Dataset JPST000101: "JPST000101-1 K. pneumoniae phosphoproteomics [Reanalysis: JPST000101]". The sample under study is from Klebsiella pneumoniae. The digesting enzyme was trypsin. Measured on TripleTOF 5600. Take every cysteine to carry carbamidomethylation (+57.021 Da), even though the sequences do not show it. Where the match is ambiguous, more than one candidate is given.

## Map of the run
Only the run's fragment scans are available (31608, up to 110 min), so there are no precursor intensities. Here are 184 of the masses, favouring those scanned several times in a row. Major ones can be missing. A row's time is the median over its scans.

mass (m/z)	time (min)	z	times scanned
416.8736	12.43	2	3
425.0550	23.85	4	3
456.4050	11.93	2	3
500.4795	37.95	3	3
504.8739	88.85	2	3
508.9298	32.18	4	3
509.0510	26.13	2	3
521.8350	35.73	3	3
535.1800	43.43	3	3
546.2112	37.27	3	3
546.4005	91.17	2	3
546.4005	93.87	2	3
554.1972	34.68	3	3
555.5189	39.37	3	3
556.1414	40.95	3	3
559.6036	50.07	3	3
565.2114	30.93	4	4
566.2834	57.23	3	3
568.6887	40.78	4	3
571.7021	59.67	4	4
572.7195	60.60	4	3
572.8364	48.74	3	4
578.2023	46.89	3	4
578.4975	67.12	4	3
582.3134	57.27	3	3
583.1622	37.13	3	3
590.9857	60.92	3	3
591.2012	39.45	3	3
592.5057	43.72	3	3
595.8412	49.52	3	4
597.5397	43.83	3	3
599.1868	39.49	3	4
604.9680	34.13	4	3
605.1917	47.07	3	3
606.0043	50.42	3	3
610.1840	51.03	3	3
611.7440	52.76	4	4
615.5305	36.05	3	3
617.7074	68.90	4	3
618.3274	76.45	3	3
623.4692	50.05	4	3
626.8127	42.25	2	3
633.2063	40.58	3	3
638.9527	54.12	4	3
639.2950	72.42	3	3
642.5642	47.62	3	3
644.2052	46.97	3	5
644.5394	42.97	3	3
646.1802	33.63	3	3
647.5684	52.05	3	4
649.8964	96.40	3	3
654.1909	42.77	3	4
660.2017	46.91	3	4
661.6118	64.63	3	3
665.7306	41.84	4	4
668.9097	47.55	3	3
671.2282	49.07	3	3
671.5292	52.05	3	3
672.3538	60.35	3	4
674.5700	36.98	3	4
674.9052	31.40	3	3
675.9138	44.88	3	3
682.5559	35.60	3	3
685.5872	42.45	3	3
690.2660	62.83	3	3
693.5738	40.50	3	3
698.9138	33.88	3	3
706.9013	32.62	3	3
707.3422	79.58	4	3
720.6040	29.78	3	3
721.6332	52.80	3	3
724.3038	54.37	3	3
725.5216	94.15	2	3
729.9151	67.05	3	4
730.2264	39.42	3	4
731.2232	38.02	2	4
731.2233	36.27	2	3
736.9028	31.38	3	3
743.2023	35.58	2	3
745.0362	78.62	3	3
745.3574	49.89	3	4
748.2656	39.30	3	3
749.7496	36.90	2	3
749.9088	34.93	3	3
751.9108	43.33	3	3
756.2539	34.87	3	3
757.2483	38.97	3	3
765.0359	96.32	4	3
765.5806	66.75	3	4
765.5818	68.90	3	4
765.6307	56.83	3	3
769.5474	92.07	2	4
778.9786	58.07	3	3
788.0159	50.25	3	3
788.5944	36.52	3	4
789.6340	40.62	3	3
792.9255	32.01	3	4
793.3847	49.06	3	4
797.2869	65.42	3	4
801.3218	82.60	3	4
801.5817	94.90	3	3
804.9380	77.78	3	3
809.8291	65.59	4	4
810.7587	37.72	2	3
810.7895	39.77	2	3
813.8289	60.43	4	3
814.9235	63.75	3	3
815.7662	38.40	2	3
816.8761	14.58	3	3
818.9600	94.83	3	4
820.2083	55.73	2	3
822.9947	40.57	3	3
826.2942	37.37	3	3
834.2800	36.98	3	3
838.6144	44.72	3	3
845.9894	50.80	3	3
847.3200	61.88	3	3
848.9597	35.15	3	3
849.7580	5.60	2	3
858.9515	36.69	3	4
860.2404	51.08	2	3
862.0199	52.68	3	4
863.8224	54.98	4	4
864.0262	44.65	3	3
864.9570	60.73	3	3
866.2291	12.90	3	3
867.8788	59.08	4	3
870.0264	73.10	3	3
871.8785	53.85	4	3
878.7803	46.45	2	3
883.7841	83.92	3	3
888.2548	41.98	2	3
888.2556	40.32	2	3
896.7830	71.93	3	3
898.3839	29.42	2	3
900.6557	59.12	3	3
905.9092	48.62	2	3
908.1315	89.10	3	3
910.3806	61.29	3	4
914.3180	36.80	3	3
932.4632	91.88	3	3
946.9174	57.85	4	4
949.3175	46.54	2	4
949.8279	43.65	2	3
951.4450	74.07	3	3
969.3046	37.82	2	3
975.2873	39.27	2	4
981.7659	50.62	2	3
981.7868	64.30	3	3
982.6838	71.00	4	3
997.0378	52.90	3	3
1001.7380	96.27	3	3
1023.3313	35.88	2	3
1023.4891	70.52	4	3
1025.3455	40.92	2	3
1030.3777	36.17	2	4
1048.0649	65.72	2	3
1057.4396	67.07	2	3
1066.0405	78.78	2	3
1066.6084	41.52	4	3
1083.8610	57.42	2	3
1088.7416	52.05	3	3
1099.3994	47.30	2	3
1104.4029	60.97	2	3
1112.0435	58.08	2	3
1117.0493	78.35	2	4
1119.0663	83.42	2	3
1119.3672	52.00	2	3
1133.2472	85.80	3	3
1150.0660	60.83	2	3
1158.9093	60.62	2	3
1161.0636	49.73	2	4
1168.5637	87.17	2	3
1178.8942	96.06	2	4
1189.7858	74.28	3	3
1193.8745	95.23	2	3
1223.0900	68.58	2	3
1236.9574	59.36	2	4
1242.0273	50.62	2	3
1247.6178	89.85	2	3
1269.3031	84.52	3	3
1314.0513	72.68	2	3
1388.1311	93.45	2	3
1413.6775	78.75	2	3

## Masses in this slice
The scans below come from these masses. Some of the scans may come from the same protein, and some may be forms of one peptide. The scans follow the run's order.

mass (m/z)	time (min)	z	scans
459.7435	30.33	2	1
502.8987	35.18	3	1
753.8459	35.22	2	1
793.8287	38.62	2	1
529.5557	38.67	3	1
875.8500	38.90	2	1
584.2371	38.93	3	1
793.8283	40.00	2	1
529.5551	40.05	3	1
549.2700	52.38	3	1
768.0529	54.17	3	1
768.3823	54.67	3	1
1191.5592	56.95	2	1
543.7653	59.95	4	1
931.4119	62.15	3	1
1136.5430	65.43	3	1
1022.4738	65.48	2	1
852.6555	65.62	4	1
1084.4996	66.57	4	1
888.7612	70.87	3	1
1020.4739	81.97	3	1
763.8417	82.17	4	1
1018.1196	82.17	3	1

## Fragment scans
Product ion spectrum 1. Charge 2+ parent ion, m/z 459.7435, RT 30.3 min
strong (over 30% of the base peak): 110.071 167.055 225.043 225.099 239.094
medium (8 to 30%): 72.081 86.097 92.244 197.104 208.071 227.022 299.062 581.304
Top candidate: SHLFSATR
Certainty: 90%
Fragment annotation:
  225.099 b_2
  110.071 immonium H
  86.097 immonium L/I
  581.304 y_5
  197.104 a_2

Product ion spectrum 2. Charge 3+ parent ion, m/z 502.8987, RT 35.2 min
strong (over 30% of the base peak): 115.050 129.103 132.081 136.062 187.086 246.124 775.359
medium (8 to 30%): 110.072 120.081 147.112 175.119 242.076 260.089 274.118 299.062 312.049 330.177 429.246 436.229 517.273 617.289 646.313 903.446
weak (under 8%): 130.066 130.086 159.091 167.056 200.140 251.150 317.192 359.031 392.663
Top candidate: SWGSDAKEEAEAAR
Certainty: 99%
Fragment annotation:
  246.124 a_2
  775.359 y_7
  175.119 y_1
  646.313 y_6
  617.289 y_12(2+)
  517.273 y_5
  260.089 GSD internal
  274.118 b_2
  903.446 y_8
  242.076 GSD-H2O internal
  317.192 y_3
  159.091 immonium W

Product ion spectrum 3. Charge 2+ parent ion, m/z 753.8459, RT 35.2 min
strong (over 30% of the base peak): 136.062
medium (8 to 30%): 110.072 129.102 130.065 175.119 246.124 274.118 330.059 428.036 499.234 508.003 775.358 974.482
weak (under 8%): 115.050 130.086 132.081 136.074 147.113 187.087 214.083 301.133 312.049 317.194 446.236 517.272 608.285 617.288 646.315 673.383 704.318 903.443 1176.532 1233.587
Same neutral mass as scan 2, at another charge and at about the same time. Recurring here: scan 2's b_2, y_1, y_3, y_5, y_6, y_7, y_8 and y_12(2+).
Top candidate: SWGSDAKEEAEAAR
Certainty: 99%
Fragment annotation:
  246.124 a_2
  775.358 y_7
  175.119 y_1
  274.118 b_2
  974.482 y_9
  517.272 y_5
  317.194 y_3
  617.288 y_12(2+)
  646.315 y_6
  903.443 y_8
  1176.532 y_11
  1233.587 y_12
  608.285 y_12-H2O(2+)
  446.236 y_4

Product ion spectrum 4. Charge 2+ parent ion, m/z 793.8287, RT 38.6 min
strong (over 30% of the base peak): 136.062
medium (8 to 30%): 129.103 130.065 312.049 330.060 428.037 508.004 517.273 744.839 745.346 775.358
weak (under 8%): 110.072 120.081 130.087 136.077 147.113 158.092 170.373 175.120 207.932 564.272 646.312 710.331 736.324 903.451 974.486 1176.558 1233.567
Relative to scan 3, the neutral mass is about 79.97 Da heavier. The peaks in common include scan 3's y_1, y_5, y_6, y_7, y_8, y_9, y_11 and y_12.
Top candidate: S[+79.9663]WGSDAKEEAEAAR
Certainty: 99%
Fragment annotation:
  775.358 y_7
  745.346 parent-H3PO4(2+) M+1
  744.839 parent-H3PO4(2+)
  517.273 y_5
  710.331 y_13(2+)
  903.451 y_8
  1176.558 y_11
  646.312 y_6
  974.486 y_9
  175.120 y_1
  1233.567 y_12
  158.092 y_1-NH3

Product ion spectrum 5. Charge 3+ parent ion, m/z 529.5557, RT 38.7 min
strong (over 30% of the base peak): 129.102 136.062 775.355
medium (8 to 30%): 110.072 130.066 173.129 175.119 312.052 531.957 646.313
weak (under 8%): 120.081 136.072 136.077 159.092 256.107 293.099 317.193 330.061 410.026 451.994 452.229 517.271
Same neutral mass as scan 4, at another charge and at about the same time. The peaks in common include that scan's y_1, y_5, y_6 and y_7.
Top candidate: S[+79.9663]WGSDAKEEAEAAR
Certainty: 80%
Alternative assignments: SWGS[+79.9663]DAKEEAEAAR 15%
Same sequence; the site is what is uncertain.
Fragment annotation for the first candidate:
  775.355 y_7
  646.313 y_6
  175.119 y_1
  517.271 y_5
  317.193 y_3
  159.092 immonium W
  452.229 y_8(2+)
  256.107 b_2-H3PO4

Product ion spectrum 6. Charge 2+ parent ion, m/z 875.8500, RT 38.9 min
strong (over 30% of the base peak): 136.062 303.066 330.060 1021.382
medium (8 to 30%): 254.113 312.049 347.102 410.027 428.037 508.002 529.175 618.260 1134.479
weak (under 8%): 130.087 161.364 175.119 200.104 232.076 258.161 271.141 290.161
Top candidate: QAACDALGCADTY[+79.9663]VR
Certainty: 80%
Alternative assignments: QAACDALGCADT[+79.9663]YVR 10%
Same sequence; the site is what is uncertain.
Fragment annotation for the first candidate:
  1021.382 y_8
  347.102 ACD internal
  529.175 b_5-NH3
  618.260 y_4
  254.113 b_3-NH3
  271.141 b_3
  175.119 y_1
  200.104 b_2

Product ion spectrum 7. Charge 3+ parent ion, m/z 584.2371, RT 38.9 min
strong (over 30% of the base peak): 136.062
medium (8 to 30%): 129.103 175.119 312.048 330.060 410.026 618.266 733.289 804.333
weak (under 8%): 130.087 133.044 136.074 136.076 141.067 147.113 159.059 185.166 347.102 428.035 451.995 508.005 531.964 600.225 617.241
Top candidate: QAACDALGCADTY[+79.9663]VR
Certainty: 85%
Alternative assignments: another sequence or form 15%
Fragment annotation:
  733.289 y_5
  175.119 y_1
  618.266 y_4
  804.333 y_6
  133.044 immonium C(cam)
  347.102 ACD internal
  617.241 b_6
  136.076 immonium Y

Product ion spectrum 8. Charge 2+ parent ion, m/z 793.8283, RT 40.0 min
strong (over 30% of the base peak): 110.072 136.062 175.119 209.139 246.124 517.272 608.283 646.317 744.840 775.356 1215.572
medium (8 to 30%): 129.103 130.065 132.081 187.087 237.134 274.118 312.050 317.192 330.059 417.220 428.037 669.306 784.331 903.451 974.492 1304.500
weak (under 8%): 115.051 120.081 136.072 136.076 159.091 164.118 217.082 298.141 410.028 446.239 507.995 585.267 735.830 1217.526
The same precursor as scan 4. A modification may sit on another residue here, which would move the fragments between the two sites. The peaks in common include that scan's y_1, y_5, y_6, y_7, y_8 and y_9.
Top candidate: SWGS[+79.9663]DAKEEAEAAR
Certainty: 99%
Fragment annotation:
  775.356 y_7
  608.283 y_12-H3PO4(2+)
  1215.572 y_12-H3PO4
  246.124 a_2
  744.840 parent-H3PO4(2+)
  646.317 y_6
  175.119 y_1
  517.272 y_5
  974.492 y_9
  317.192 y_3
  903.451 y_8
  274.118 b_2
  446.239 y_4
  159.091 immonium W

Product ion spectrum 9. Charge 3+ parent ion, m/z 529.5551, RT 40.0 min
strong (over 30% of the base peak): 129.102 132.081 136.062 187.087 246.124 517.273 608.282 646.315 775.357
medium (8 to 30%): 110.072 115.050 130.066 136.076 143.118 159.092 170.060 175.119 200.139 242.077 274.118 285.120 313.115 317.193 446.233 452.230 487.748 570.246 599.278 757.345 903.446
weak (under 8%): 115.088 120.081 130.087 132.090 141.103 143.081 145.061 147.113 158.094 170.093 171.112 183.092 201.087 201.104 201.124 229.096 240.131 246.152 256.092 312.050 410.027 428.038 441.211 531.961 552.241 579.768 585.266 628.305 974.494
The same neutral mass as scan 4, in a different charge state. A modification may sit on another residue here, which would move the fragments between the two sites. Recurring here: scan 4's y_1, y_5, y_6, y_7, y_8 and y_9.
Top candidate: SWGS[+79.9663]DAKEEAEAAR
Certainty: 99%
Fragment annotation:
  775.357 y_7
  246.124 a_2
  646.315 y_6
  608.282 y_12-H3PO4(2+)
  517.273 y_5
  175.119 y_1
  274.118 b_2
  317.193 y_3
  446.233 y_4
  159.092 immonium W
  487.748 y_9(2+)
  903.446 y_8
  757.345 y_7-H2O
  200.139 AK internal
  452.230 y_8(2+)
  628.305 y_6-H2O
  974.494 y_9
  579.768 y_11-H3PO4(2+)
  201.087 EA internal
  158.094 y_1-NH3
  143.081 AA internal
  115.088 AA-CO internal

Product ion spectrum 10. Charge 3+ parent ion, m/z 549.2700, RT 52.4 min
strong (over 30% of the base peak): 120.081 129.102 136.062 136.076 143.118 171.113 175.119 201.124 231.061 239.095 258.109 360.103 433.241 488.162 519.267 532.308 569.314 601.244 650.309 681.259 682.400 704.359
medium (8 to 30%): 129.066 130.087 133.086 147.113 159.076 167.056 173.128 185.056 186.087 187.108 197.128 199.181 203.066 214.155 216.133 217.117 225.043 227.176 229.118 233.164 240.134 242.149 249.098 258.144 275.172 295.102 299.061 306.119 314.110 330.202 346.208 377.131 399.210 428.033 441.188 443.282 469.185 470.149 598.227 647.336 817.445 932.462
Top candidate: DDEQILDLGDVSAQK
Certainty: 99%
Fragment annotation:
  704.359 y_7
  433.241 y_4
  488.162 b_4
  129.102 y_1-H2O
  231.061 b_2
  532.308 y_5
  360.103 b_3
  601.244 b_5
  147.113 y_1
  258.144 y_2-NH3
  346.208 y_3
  647.336 y_6
  275.172 y_2
  203.066 a_2
  817.445 y_8
  130.087 y_1-NH3
  932.462 y_9
  470.149 b_4-H2O

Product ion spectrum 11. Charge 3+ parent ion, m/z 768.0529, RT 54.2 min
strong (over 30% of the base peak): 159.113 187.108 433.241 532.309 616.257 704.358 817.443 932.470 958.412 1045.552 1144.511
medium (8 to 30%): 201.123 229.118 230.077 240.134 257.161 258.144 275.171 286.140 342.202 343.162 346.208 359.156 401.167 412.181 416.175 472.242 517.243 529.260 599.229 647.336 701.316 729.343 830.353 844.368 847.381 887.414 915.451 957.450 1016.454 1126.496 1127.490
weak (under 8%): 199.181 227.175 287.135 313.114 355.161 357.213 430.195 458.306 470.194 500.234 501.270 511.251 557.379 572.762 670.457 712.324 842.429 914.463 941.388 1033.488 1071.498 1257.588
Compared with scan 10, the neutral mass is about 656.35 Da heavier. The peaks in common include that scan's y_2, y_3, y_4, y_5, y_6, y_7, y_8 and y_9. Moved by the same mass: scan 10's b_2 to 887.414 (b_8 here), b_3 to 1016.454 (b_9 here), b_4 to 1144.511 (b_10 here), b_5 to 1257.588 (b_11 here).
Top candidate: SVNDIKDDEQILDLGDVSAQK
Certainty: 99%
Fragment annotation:
  704.358 y_7
  159.113 a_2
  932.470 y_9
  433.241 y_4
  817.443 y_8
  1144.511 b_10
  532.309 y_5
  187.108 b_2
  1045.552 y_10
  416.175 b_4
  346.208 y_3
  258.144 y_2-NH3
  1016.454 b_9
  275.171 y_2
  647.336 y_6
  201.123 DI-CO internal
  230.077 ND internal
  229.118 DI internal
  257.161 y_2-H2O
  529.260 b_5
  1127.490 b_10-NH3
  887.414 b_8
  401.167 DLGD internal
  343.162 NDI internal
  342.202 ILD internal
  286.140 DLG internal
  472.242 DIKD internal
  359.156 KDD internal
  1126.496 b_10-H2O
  915.451 y_9-NH3
  1257.588 b_11
  572.762 b_10(2+)
  501.270 a_5
  287.135 SAQ internal
  199.181 IL-CO internal
  357.213 DIK internal
  511.251 b_5-H2O
  914.463 y_9-H2O
  227.175 IL internal

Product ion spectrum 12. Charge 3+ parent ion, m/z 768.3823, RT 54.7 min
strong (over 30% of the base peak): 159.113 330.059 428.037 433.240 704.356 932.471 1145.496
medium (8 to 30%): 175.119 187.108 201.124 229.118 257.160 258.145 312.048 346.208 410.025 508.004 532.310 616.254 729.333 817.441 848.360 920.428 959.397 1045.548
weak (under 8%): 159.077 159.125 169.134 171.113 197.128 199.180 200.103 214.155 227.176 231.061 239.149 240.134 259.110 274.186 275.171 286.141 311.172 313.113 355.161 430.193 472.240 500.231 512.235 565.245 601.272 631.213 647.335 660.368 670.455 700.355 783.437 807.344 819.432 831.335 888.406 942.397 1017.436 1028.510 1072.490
Compared with scan 11, this peptide measures about 0.99 Da heavier. Recurring here: scan 11's y_3, y_4, y_5, y_6, y_7, y_8, y_9 and y_10. Shifted by that mass: scan 11's b_9 to 1017.436, b_10 to 1145.496.
Top candidate: SVN[+0.9840]DIKDDEQILDLGDVSAQK
Certainty: 90%
Fragment annotation:
  159.113 a_2
  704.356 y_7
  932.471 y_9
  433.240 y_4
  1145.496 b_10
  532.310 y_5
  817.441 y_8
  187.108 b_2
  201.124 DI-CO internal
  1045.548 y_10
  258.145 y_2-NH3
  346.208 y_3
  257.160 y_2-H2O
  229.118 DI internal
  199.180 IL-CO internal
  472.240 N[+0.9840]DIK internal
  275.171 y_2
  231.061 N[+0.9840]D internal
  1017.436 b_9
  647.335 y_6
  227.176 IL internal
  171.113 LG internal
  286.141 DLG internal
  512.235 b_5-H2O
  159.077 SA internal
  200.103 AQ internal

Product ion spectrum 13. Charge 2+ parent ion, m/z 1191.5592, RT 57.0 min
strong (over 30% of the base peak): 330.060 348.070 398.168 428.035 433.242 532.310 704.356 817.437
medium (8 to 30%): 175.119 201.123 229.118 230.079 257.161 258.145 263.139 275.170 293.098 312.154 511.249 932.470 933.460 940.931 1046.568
Relative to scan 11, this peptide measures about 79.97 Da heavier. Recurring here: scan 11's y_2, y_4, y_5, y_7, y_8 and y_9.
Top candidate: S[+79.9663]VNDIKDDEQILDLGDVSAQK
Certainty: 90%
Fragment annotation:
  398.168 b_4-H3PO4
  704.356 y_7
  433.242 y_4
  817.437 y_8
  532.310 y_5
  932.470 y_9
  258.145 y_2-NH3
  511.249 b_5-H3PO4
  229.118 DI internal
  257.161 y_2-H2O
  275.170 y_2
  230.079 ND internal
  201.123 DI-CO internal

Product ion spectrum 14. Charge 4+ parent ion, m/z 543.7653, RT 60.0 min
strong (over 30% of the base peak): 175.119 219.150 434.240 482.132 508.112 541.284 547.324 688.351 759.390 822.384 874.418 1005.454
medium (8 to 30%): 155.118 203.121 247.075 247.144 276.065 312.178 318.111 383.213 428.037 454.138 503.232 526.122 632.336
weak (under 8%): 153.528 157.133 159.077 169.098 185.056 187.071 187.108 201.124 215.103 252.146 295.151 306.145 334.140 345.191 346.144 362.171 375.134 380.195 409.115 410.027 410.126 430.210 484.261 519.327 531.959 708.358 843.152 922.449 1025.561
Top candidate: KYAALCDVFVMDAFGTAHR
Certainty: 99%
Fragment annotation:
  541.284 y_5
  874.418 y_8
  219.150 VF-CO internal
  688.351 y_6
  1005.454 y_9
  759.390 y_7
  434.240 b_4
  822.384 b_7
  547.324 b_5
  175.119 y_1
  247.144 VF internal
  276.065 CD internal
  318.111 MDA internal
  247.075 MD internal
  383.213 y_3
  503.232 y_9(2+)
  312.178 y_2
  484.261 y_4
  187.108 DV-CO internal
  306.145 YAA internal
  295.151 y_2-NH3
  519.327 a_5
  375.134 CDV internal
  362.171 DVF internal
  346.144 VMD internal
  345.191 b_3-H2O
  380.195 y_7(2+)
  215.103 DV internal
  334.140 DAF internal
  187.071 DA internal
  159.077 GT internal

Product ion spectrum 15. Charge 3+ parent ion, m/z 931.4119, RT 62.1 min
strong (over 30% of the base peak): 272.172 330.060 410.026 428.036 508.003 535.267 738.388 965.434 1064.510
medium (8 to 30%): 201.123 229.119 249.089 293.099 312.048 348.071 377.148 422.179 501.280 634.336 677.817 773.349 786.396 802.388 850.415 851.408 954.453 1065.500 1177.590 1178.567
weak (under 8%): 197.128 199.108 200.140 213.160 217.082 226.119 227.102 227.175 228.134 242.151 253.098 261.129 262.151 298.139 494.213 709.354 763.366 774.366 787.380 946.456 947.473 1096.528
Top candidate: M[+15.9949]TQPEAVFFDCDGTLVDSEVICSR
Certainty: 99%
Fragment annotation:
  965.434 y_8
  1064.510 y_9
  535.267 y_4
  850.415 y_7
  377.148 b_3
  422.179 y_3
  1177.590 y_10
  634.336 y_5
  773.349 b_7
  249.089 b_2
  763.366 y_6
  298.139 PEA internal
  709.354 b_7-CH4SO
  262.151 y_2

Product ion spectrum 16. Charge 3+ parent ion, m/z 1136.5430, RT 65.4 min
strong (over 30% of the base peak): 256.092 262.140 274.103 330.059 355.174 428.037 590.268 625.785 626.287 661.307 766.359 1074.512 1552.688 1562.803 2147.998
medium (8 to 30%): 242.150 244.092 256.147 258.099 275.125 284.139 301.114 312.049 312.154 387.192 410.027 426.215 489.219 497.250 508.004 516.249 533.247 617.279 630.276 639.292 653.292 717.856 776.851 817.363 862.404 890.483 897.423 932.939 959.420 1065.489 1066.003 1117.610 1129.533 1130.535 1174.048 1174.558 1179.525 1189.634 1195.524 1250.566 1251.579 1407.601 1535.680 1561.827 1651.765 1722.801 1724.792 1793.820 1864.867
Top candidate: DSAINEGFNIAQPWAAAVGSGRPFSGNTGSADDK
Certainty: 90%
Fragment annotation:
  256.092 b_3-H2O
  1074.512 y_22(2+)
  1552.688 y_16
  2147.998 y_22
  274.103 b_3
  355.174 PWA internal
  262.140 y_2
  1651.765 y_17
  1174.558 y_24(2+) M+1
  1065.489 y_22-H2O(2+)
  244.092 NE internal
  1722.801 y_18
  1793.820 y_19
  284.139 PW internal
  1130.535 parent-H2O(3+)
  932.939 y_20(2+)
  1174.048 y_24(2+)
  1864.867 y_20
  1535.680 y_16-NH3
  630.276 b_6
  1195.524 y_12
  1129.533 y_23-H2O(2+)
  1066.003 y_22-NH3(2+)
  426.215 PWAA internal
  497.250 PWAAA internal
  897.423 y_19(2+)
  387.192 b_4
  301.114 NEG internal
  242.150 AAV internal
  776.851 y_16(2+)

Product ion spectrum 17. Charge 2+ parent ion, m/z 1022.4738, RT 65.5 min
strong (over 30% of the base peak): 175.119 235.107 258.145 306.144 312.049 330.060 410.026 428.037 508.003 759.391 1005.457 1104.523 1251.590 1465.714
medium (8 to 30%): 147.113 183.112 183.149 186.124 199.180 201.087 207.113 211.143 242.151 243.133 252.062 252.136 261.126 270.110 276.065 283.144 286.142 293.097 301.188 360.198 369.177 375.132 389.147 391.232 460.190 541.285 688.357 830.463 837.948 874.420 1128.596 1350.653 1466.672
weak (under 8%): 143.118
Relative to scan 14, this peptide measures about 128.10 Da lighter. Recurring here: that scan's y_1, y_5, y_6, y_7, y_8 and y_9. Moved by the same mass: that scan's b_4 to 306.144 (b_3 here).
Top candidate: YAALCDVFVMDAFGTAHR
Certainty: 99%
Fragment annotation:
  1251.590 y_11
  759.391 y_7
  235.107 b_2
  175.119 y_1
  306.144 b_3
  1104.523 y_10
  1005.457 y_9
  1465.714 y_13
  207.113 a_2
  541.285 y_5
  874.420 y_8
  1350.653 y_12
  276.065 CD internal
  375.132 CDV internal
  460.190 ALCD internal
  688.357 y_6
  389.147 LCD internal

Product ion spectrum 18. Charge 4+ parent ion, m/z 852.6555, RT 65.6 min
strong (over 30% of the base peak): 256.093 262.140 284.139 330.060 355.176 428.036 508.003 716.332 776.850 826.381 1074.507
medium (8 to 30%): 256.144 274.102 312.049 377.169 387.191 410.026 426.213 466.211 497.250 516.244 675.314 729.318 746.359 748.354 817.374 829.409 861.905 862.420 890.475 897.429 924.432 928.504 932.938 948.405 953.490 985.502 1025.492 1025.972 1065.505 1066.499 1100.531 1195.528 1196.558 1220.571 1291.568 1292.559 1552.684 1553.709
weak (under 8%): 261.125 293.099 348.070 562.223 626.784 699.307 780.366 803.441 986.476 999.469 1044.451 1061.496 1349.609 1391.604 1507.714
Same neutral mass as scan 16, at another charge and at about the same time. Recurring here: that scan's b_4, y_2, y_12, y_16, y_16(2+), y_19(2+), y_20(2+) and y_22(2+).
Top candidate: DSAINEGFNIAQPWAAAVGSGRPFSGNTGSADDK
Certainty: 90%
Fragment annotation:
  776.850 y_16(2+)
  262.140 y_2
  1074.507 y_22(2+)
  256.093 b_3-H2O
  355.176 PWA internal
  826.381 y_17(2+)
  274.102 b_3
  897.429 y_19(2+)
  861.905 y_18(2+)
  932.938 y_20(2+)
  426.213 PWAA internal
  1552.684 y_16
  497.250 PWAAA internal
  1195.528 y_12
  1025.972 y_21(2+)
  748.354 y_15(2+)
  817.374 y_17-H2O(2+)
  377.169 y_3
  948.405 b_9
  387.191 b_4
  924.432 y_20-NH3(2+)
  1220.571 b_24-NH3(2+)
  1065.505 y_22-H2O(2+)
  1391.604 y_14-NH3
  1061.496 b_10
  1044.451 b_10-NH3
  1507.714 b_31-NH3(2+)

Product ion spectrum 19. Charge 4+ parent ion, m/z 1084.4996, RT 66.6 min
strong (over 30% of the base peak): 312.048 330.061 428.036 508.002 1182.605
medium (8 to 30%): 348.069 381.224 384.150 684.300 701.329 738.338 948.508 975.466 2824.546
Top candidate: AENCILVDDSSAGAQSGIAAGMEVFYFCADPHNQPIDHPK with an M+3 precursor
Certainty: 60%
Alternative assignments: another sequence or form 40%
Fragment annotation:
  1182.605 y_10
  701.329 b_6
  684.300 b_6-NH3
  381.224 y_3
  948.508 y_8

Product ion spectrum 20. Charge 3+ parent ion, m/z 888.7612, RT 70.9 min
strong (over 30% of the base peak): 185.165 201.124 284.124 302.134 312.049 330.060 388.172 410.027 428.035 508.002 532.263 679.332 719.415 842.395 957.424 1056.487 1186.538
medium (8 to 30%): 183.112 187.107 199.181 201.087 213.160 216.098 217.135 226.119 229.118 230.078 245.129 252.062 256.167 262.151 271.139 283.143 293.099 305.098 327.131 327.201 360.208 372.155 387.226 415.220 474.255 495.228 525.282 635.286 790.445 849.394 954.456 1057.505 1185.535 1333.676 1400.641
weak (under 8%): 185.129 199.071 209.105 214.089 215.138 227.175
Top candidate: VSDLIEAAHQSLSQEVDYFGNWR
Certainty: 90%
Fragment annotation:
  842.395 y_6
  957.424 y_7
  532.263 y_4
  1056.487 y_8
  679.332 y_5
  302.134 b_3
  284.124 b_3-H2O
  415.220 b_4
  1185.535 y_9
  1333.676 b_13-H2O
  387.226 a_4
  187.107 b_2

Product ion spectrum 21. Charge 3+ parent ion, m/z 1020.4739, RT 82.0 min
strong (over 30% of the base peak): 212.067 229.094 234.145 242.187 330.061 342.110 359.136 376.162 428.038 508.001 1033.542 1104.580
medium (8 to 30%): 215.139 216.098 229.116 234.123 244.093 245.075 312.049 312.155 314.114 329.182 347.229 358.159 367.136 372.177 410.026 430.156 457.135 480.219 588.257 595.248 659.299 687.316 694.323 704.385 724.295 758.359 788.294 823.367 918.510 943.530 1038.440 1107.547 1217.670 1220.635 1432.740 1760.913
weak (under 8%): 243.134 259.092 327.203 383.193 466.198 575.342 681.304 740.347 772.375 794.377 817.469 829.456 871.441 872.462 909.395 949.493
Top candidate: NNFDENAEDIHNDVSQLADTLEEVLKS
Certainty: 99%
Fragment annotation:
  229.094 b_2
  212.067 b_2-NH3
  376.162 b_3
  234.145 y_2
  1104.580 y_10
  359.136 b_3-NH3
  1033.542 y_9
  1217.670 y_11
  480.219 DIHN internal
  347.229 y_3
  358.159 EDI internal
  367.136 HND internal
  918.510 y_8
  215.139 y_4-NH3(2+)
  788.294 b_7-NH3
  372.177 LEE internal
  329.182 SQL internal
  704.385 y_6
  430.156 DENA internal
  817.469 y_7
  575.342 y_5

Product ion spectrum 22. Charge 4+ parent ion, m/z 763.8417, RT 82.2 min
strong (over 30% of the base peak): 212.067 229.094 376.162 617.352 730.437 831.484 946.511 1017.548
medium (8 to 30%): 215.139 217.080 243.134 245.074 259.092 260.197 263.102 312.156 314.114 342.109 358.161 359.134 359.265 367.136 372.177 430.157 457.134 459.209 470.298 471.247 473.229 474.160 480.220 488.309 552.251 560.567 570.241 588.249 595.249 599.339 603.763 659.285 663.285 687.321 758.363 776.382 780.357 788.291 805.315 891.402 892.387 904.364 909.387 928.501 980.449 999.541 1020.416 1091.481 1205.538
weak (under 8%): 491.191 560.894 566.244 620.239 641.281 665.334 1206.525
Top candidate: NNFDENAEDIHNDVS[+79.9663]QLADTLEEVLK
Certainty: 99%
Fragment annotation:
  946.511 y_8
  229.094 b_2
  1017.548 y_9
  617.352 y_5
  831.484 y_7
  730.437 y_6
  212.067 b_2-NH3
  376.162 b_3
  260.197 y_2
  488.309 y_4
  359.134 b_3-NH3
  359.265 y_3
  358.161 EDI internal
  259.092 EE internal
  999.541 y_9-H2O
  372.177 LEE internal
  928.501 y_8-H2O
  243.134 LE internal
  217.080 DT internal
  263.102 FD internal
  215.139 TL internal
  474.160 b_4-NH3
  367.136 HND internal
  480.220 DIHN internal
  459.209 DTLE internal
  471.247 LEEV internal
  430.157 DENA internal
  788.291 b_7-NH3
  805.315 b_7
  470.298 y_4-H2O
  599.339 y_5-H2O
  491.191 b_4

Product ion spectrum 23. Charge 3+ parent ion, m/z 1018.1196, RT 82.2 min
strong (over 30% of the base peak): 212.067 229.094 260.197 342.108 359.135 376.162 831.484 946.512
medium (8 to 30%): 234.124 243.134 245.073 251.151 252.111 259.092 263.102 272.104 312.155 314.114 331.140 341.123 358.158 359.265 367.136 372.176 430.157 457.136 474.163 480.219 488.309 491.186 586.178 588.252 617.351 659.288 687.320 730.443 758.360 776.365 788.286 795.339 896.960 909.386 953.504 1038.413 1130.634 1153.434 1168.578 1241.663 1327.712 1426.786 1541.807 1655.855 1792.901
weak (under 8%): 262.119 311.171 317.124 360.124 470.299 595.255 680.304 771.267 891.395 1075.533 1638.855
The same neutral mass as scan 22, at another charge and at about the same time. Recurring here: that scan's b_4, y_2, y_3, y_4, y_5, y_6, y_7 and y_8.
Top candidate: NNFDENAEDIHNDVS[+79.9663]QLADTLEEVLK
Certainty: 99%
Fragment annotation:
  229.094 b_2
  212.067 b_2-NH3
  831.484 y_7
  359.135 b_3-NH3
  946.512 y_8
  376.162 b_3
  260.197 y_2
  488.309 y_4
  617.351 y_5
  359.265 y_3
  1130.634 y_10
  896.960 y_16-H3PO4(2+)
  1655.855 y_15-H3PO4
  474.163 b_4-NH3
  1327.712 y_12-H3PO4
  1426.786 y_13-H3PO4
  367.136 HND internal
  430.157 DENA internal
  730.443 y_6
  1541.807 y_14-H3PO4
  1792.901 y_16-H3PO4
  372.176 LEE internal
  259.092 EE internal
  234.124 NF-CO internal
  480.219 DIHN internal
  251.151 IH internal
  491.186 b_4
  252.111 HN internal
  243.134 LE internal
  788.286 b_7-NH3
  263.102 FD internal
  1241.663 y_11-NH3
  953.504 y_17-H3PO4(2+)
  1075.533 y_19-H3PO4(2+)
  470.299 y_4-H2O
  262.119 NF internal

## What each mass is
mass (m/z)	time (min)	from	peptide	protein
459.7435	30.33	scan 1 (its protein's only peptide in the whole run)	SHLFSATR	FMN oxidoreductase (A0A4P0Y8E7) (rests on one peptide)
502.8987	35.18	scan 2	SWGSDAKEEAEAAR	Membrane protein (A0A2X3CV86)
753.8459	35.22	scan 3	SWGSDAKEEAEAAR	Membrane protein (A0A2X3CV86)
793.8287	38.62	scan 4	S[+79.9663]WGSDAKEEAEAAR	Membrane protein (A0A2X3CV86)
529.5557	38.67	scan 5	S[+79.9663]WGSDAKEEAEAAR (site uncertain)	Membrane protein (A0A2X3CV86)
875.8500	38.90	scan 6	QAACDALGCADTY[+79.9663]VR (site uncertain)	Membrane protein (A0A2X3CV86)
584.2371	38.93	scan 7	QAACDALGCADTY[+79.9663]VR	Membrane protein (A0A2X3CV86)
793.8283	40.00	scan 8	SWGS[+79.9663]DAKEEAEAAR	Membrane protein (A0A2X3CV86)
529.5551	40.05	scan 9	SWGS[+79.9663]DAKEEAEAAR	Membrane protein (A0A2X3CV86)
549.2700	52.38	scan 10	DDEQILDLGDVSAQK	pgk
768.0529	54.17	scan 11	SVNDIKDDEQILDLGDVSAQK	pgk
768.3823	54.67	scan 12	SVN[+0.9840]DIKDDEQILDLGDVSAQK	pgk
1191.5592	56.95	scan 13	S[+79.9663]VNDIKDDEQILDLGDVSAQK	pgk
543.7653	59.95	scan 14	KYAALCDVFVMDAFGTAHR	pgk
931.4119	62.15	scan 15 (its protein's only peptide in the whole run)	M[+15.9949]TQPEAVFFDCDGTLVDSEVICSR	Phosphatase YieH (A0A377THA5) (rests on one peptide)
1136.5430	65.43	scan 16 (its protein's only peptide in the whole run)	DSAINEGFNIAQPWAAAVGSGRPFSGNTGSADDK	Pectinesterase (A0AAW8A5K7) (rests on one peptide)
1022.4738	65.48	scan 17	YAALCDVFVMDAFGTAHR	pgk
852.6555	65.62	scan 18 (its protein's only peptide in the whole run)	DSAINEGFNIAQPWAAAVGSGRPFSGNTGSADDK	Pectinesterase (A0AAW8A5K7) (rests on one peptide)
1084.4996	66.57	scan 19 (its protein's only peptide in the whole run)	AENCILVDDSSAGAQSGIAAGMEVFYFCADPHNQPIDHPK with an M+3 precursor (uncertain)	Phosphatase YieH (A0A377THA5), if the peptide is right (rests on one peptide)
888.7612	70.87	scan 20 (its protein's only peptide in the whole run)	VSDLIEAAHQSLSQEVDYFGNWR	Uncharacterized protein (A0A2H5BSJ5) (rests on one peptide)
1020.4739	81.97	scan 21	NNFDENAEDIHNDVSQLADTLEEVLKS	Membrane protein (A0A2X3CV86)
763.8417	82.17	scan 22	NNFDENAEDIHNDVS[+79.9663]QLADTLEEVLK	Membrane protein (A0A2X3CV86)
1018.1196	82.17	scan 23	NNFDENAEDIHNDVS[+79.9663]QLADTLEEVLK	Membrane protein (A0A2X3CV86)

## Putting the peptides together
- Scans 2, 3, 4, 5, 6, 7, 8, 9, 21, 22 and 23: 4 peptides of Membrane protein (elaB_2, A0A2X3CV86). These scans cover residues 22-61 and 90-104 of its 129 residues.
- Scans 10, 11, 12, 13, 14 and 17: 4 peptides of Phosphoglycerate kinase (pgk, A6TDT1). These scans cover residues 123-141 and 268-288 of its 382 residues.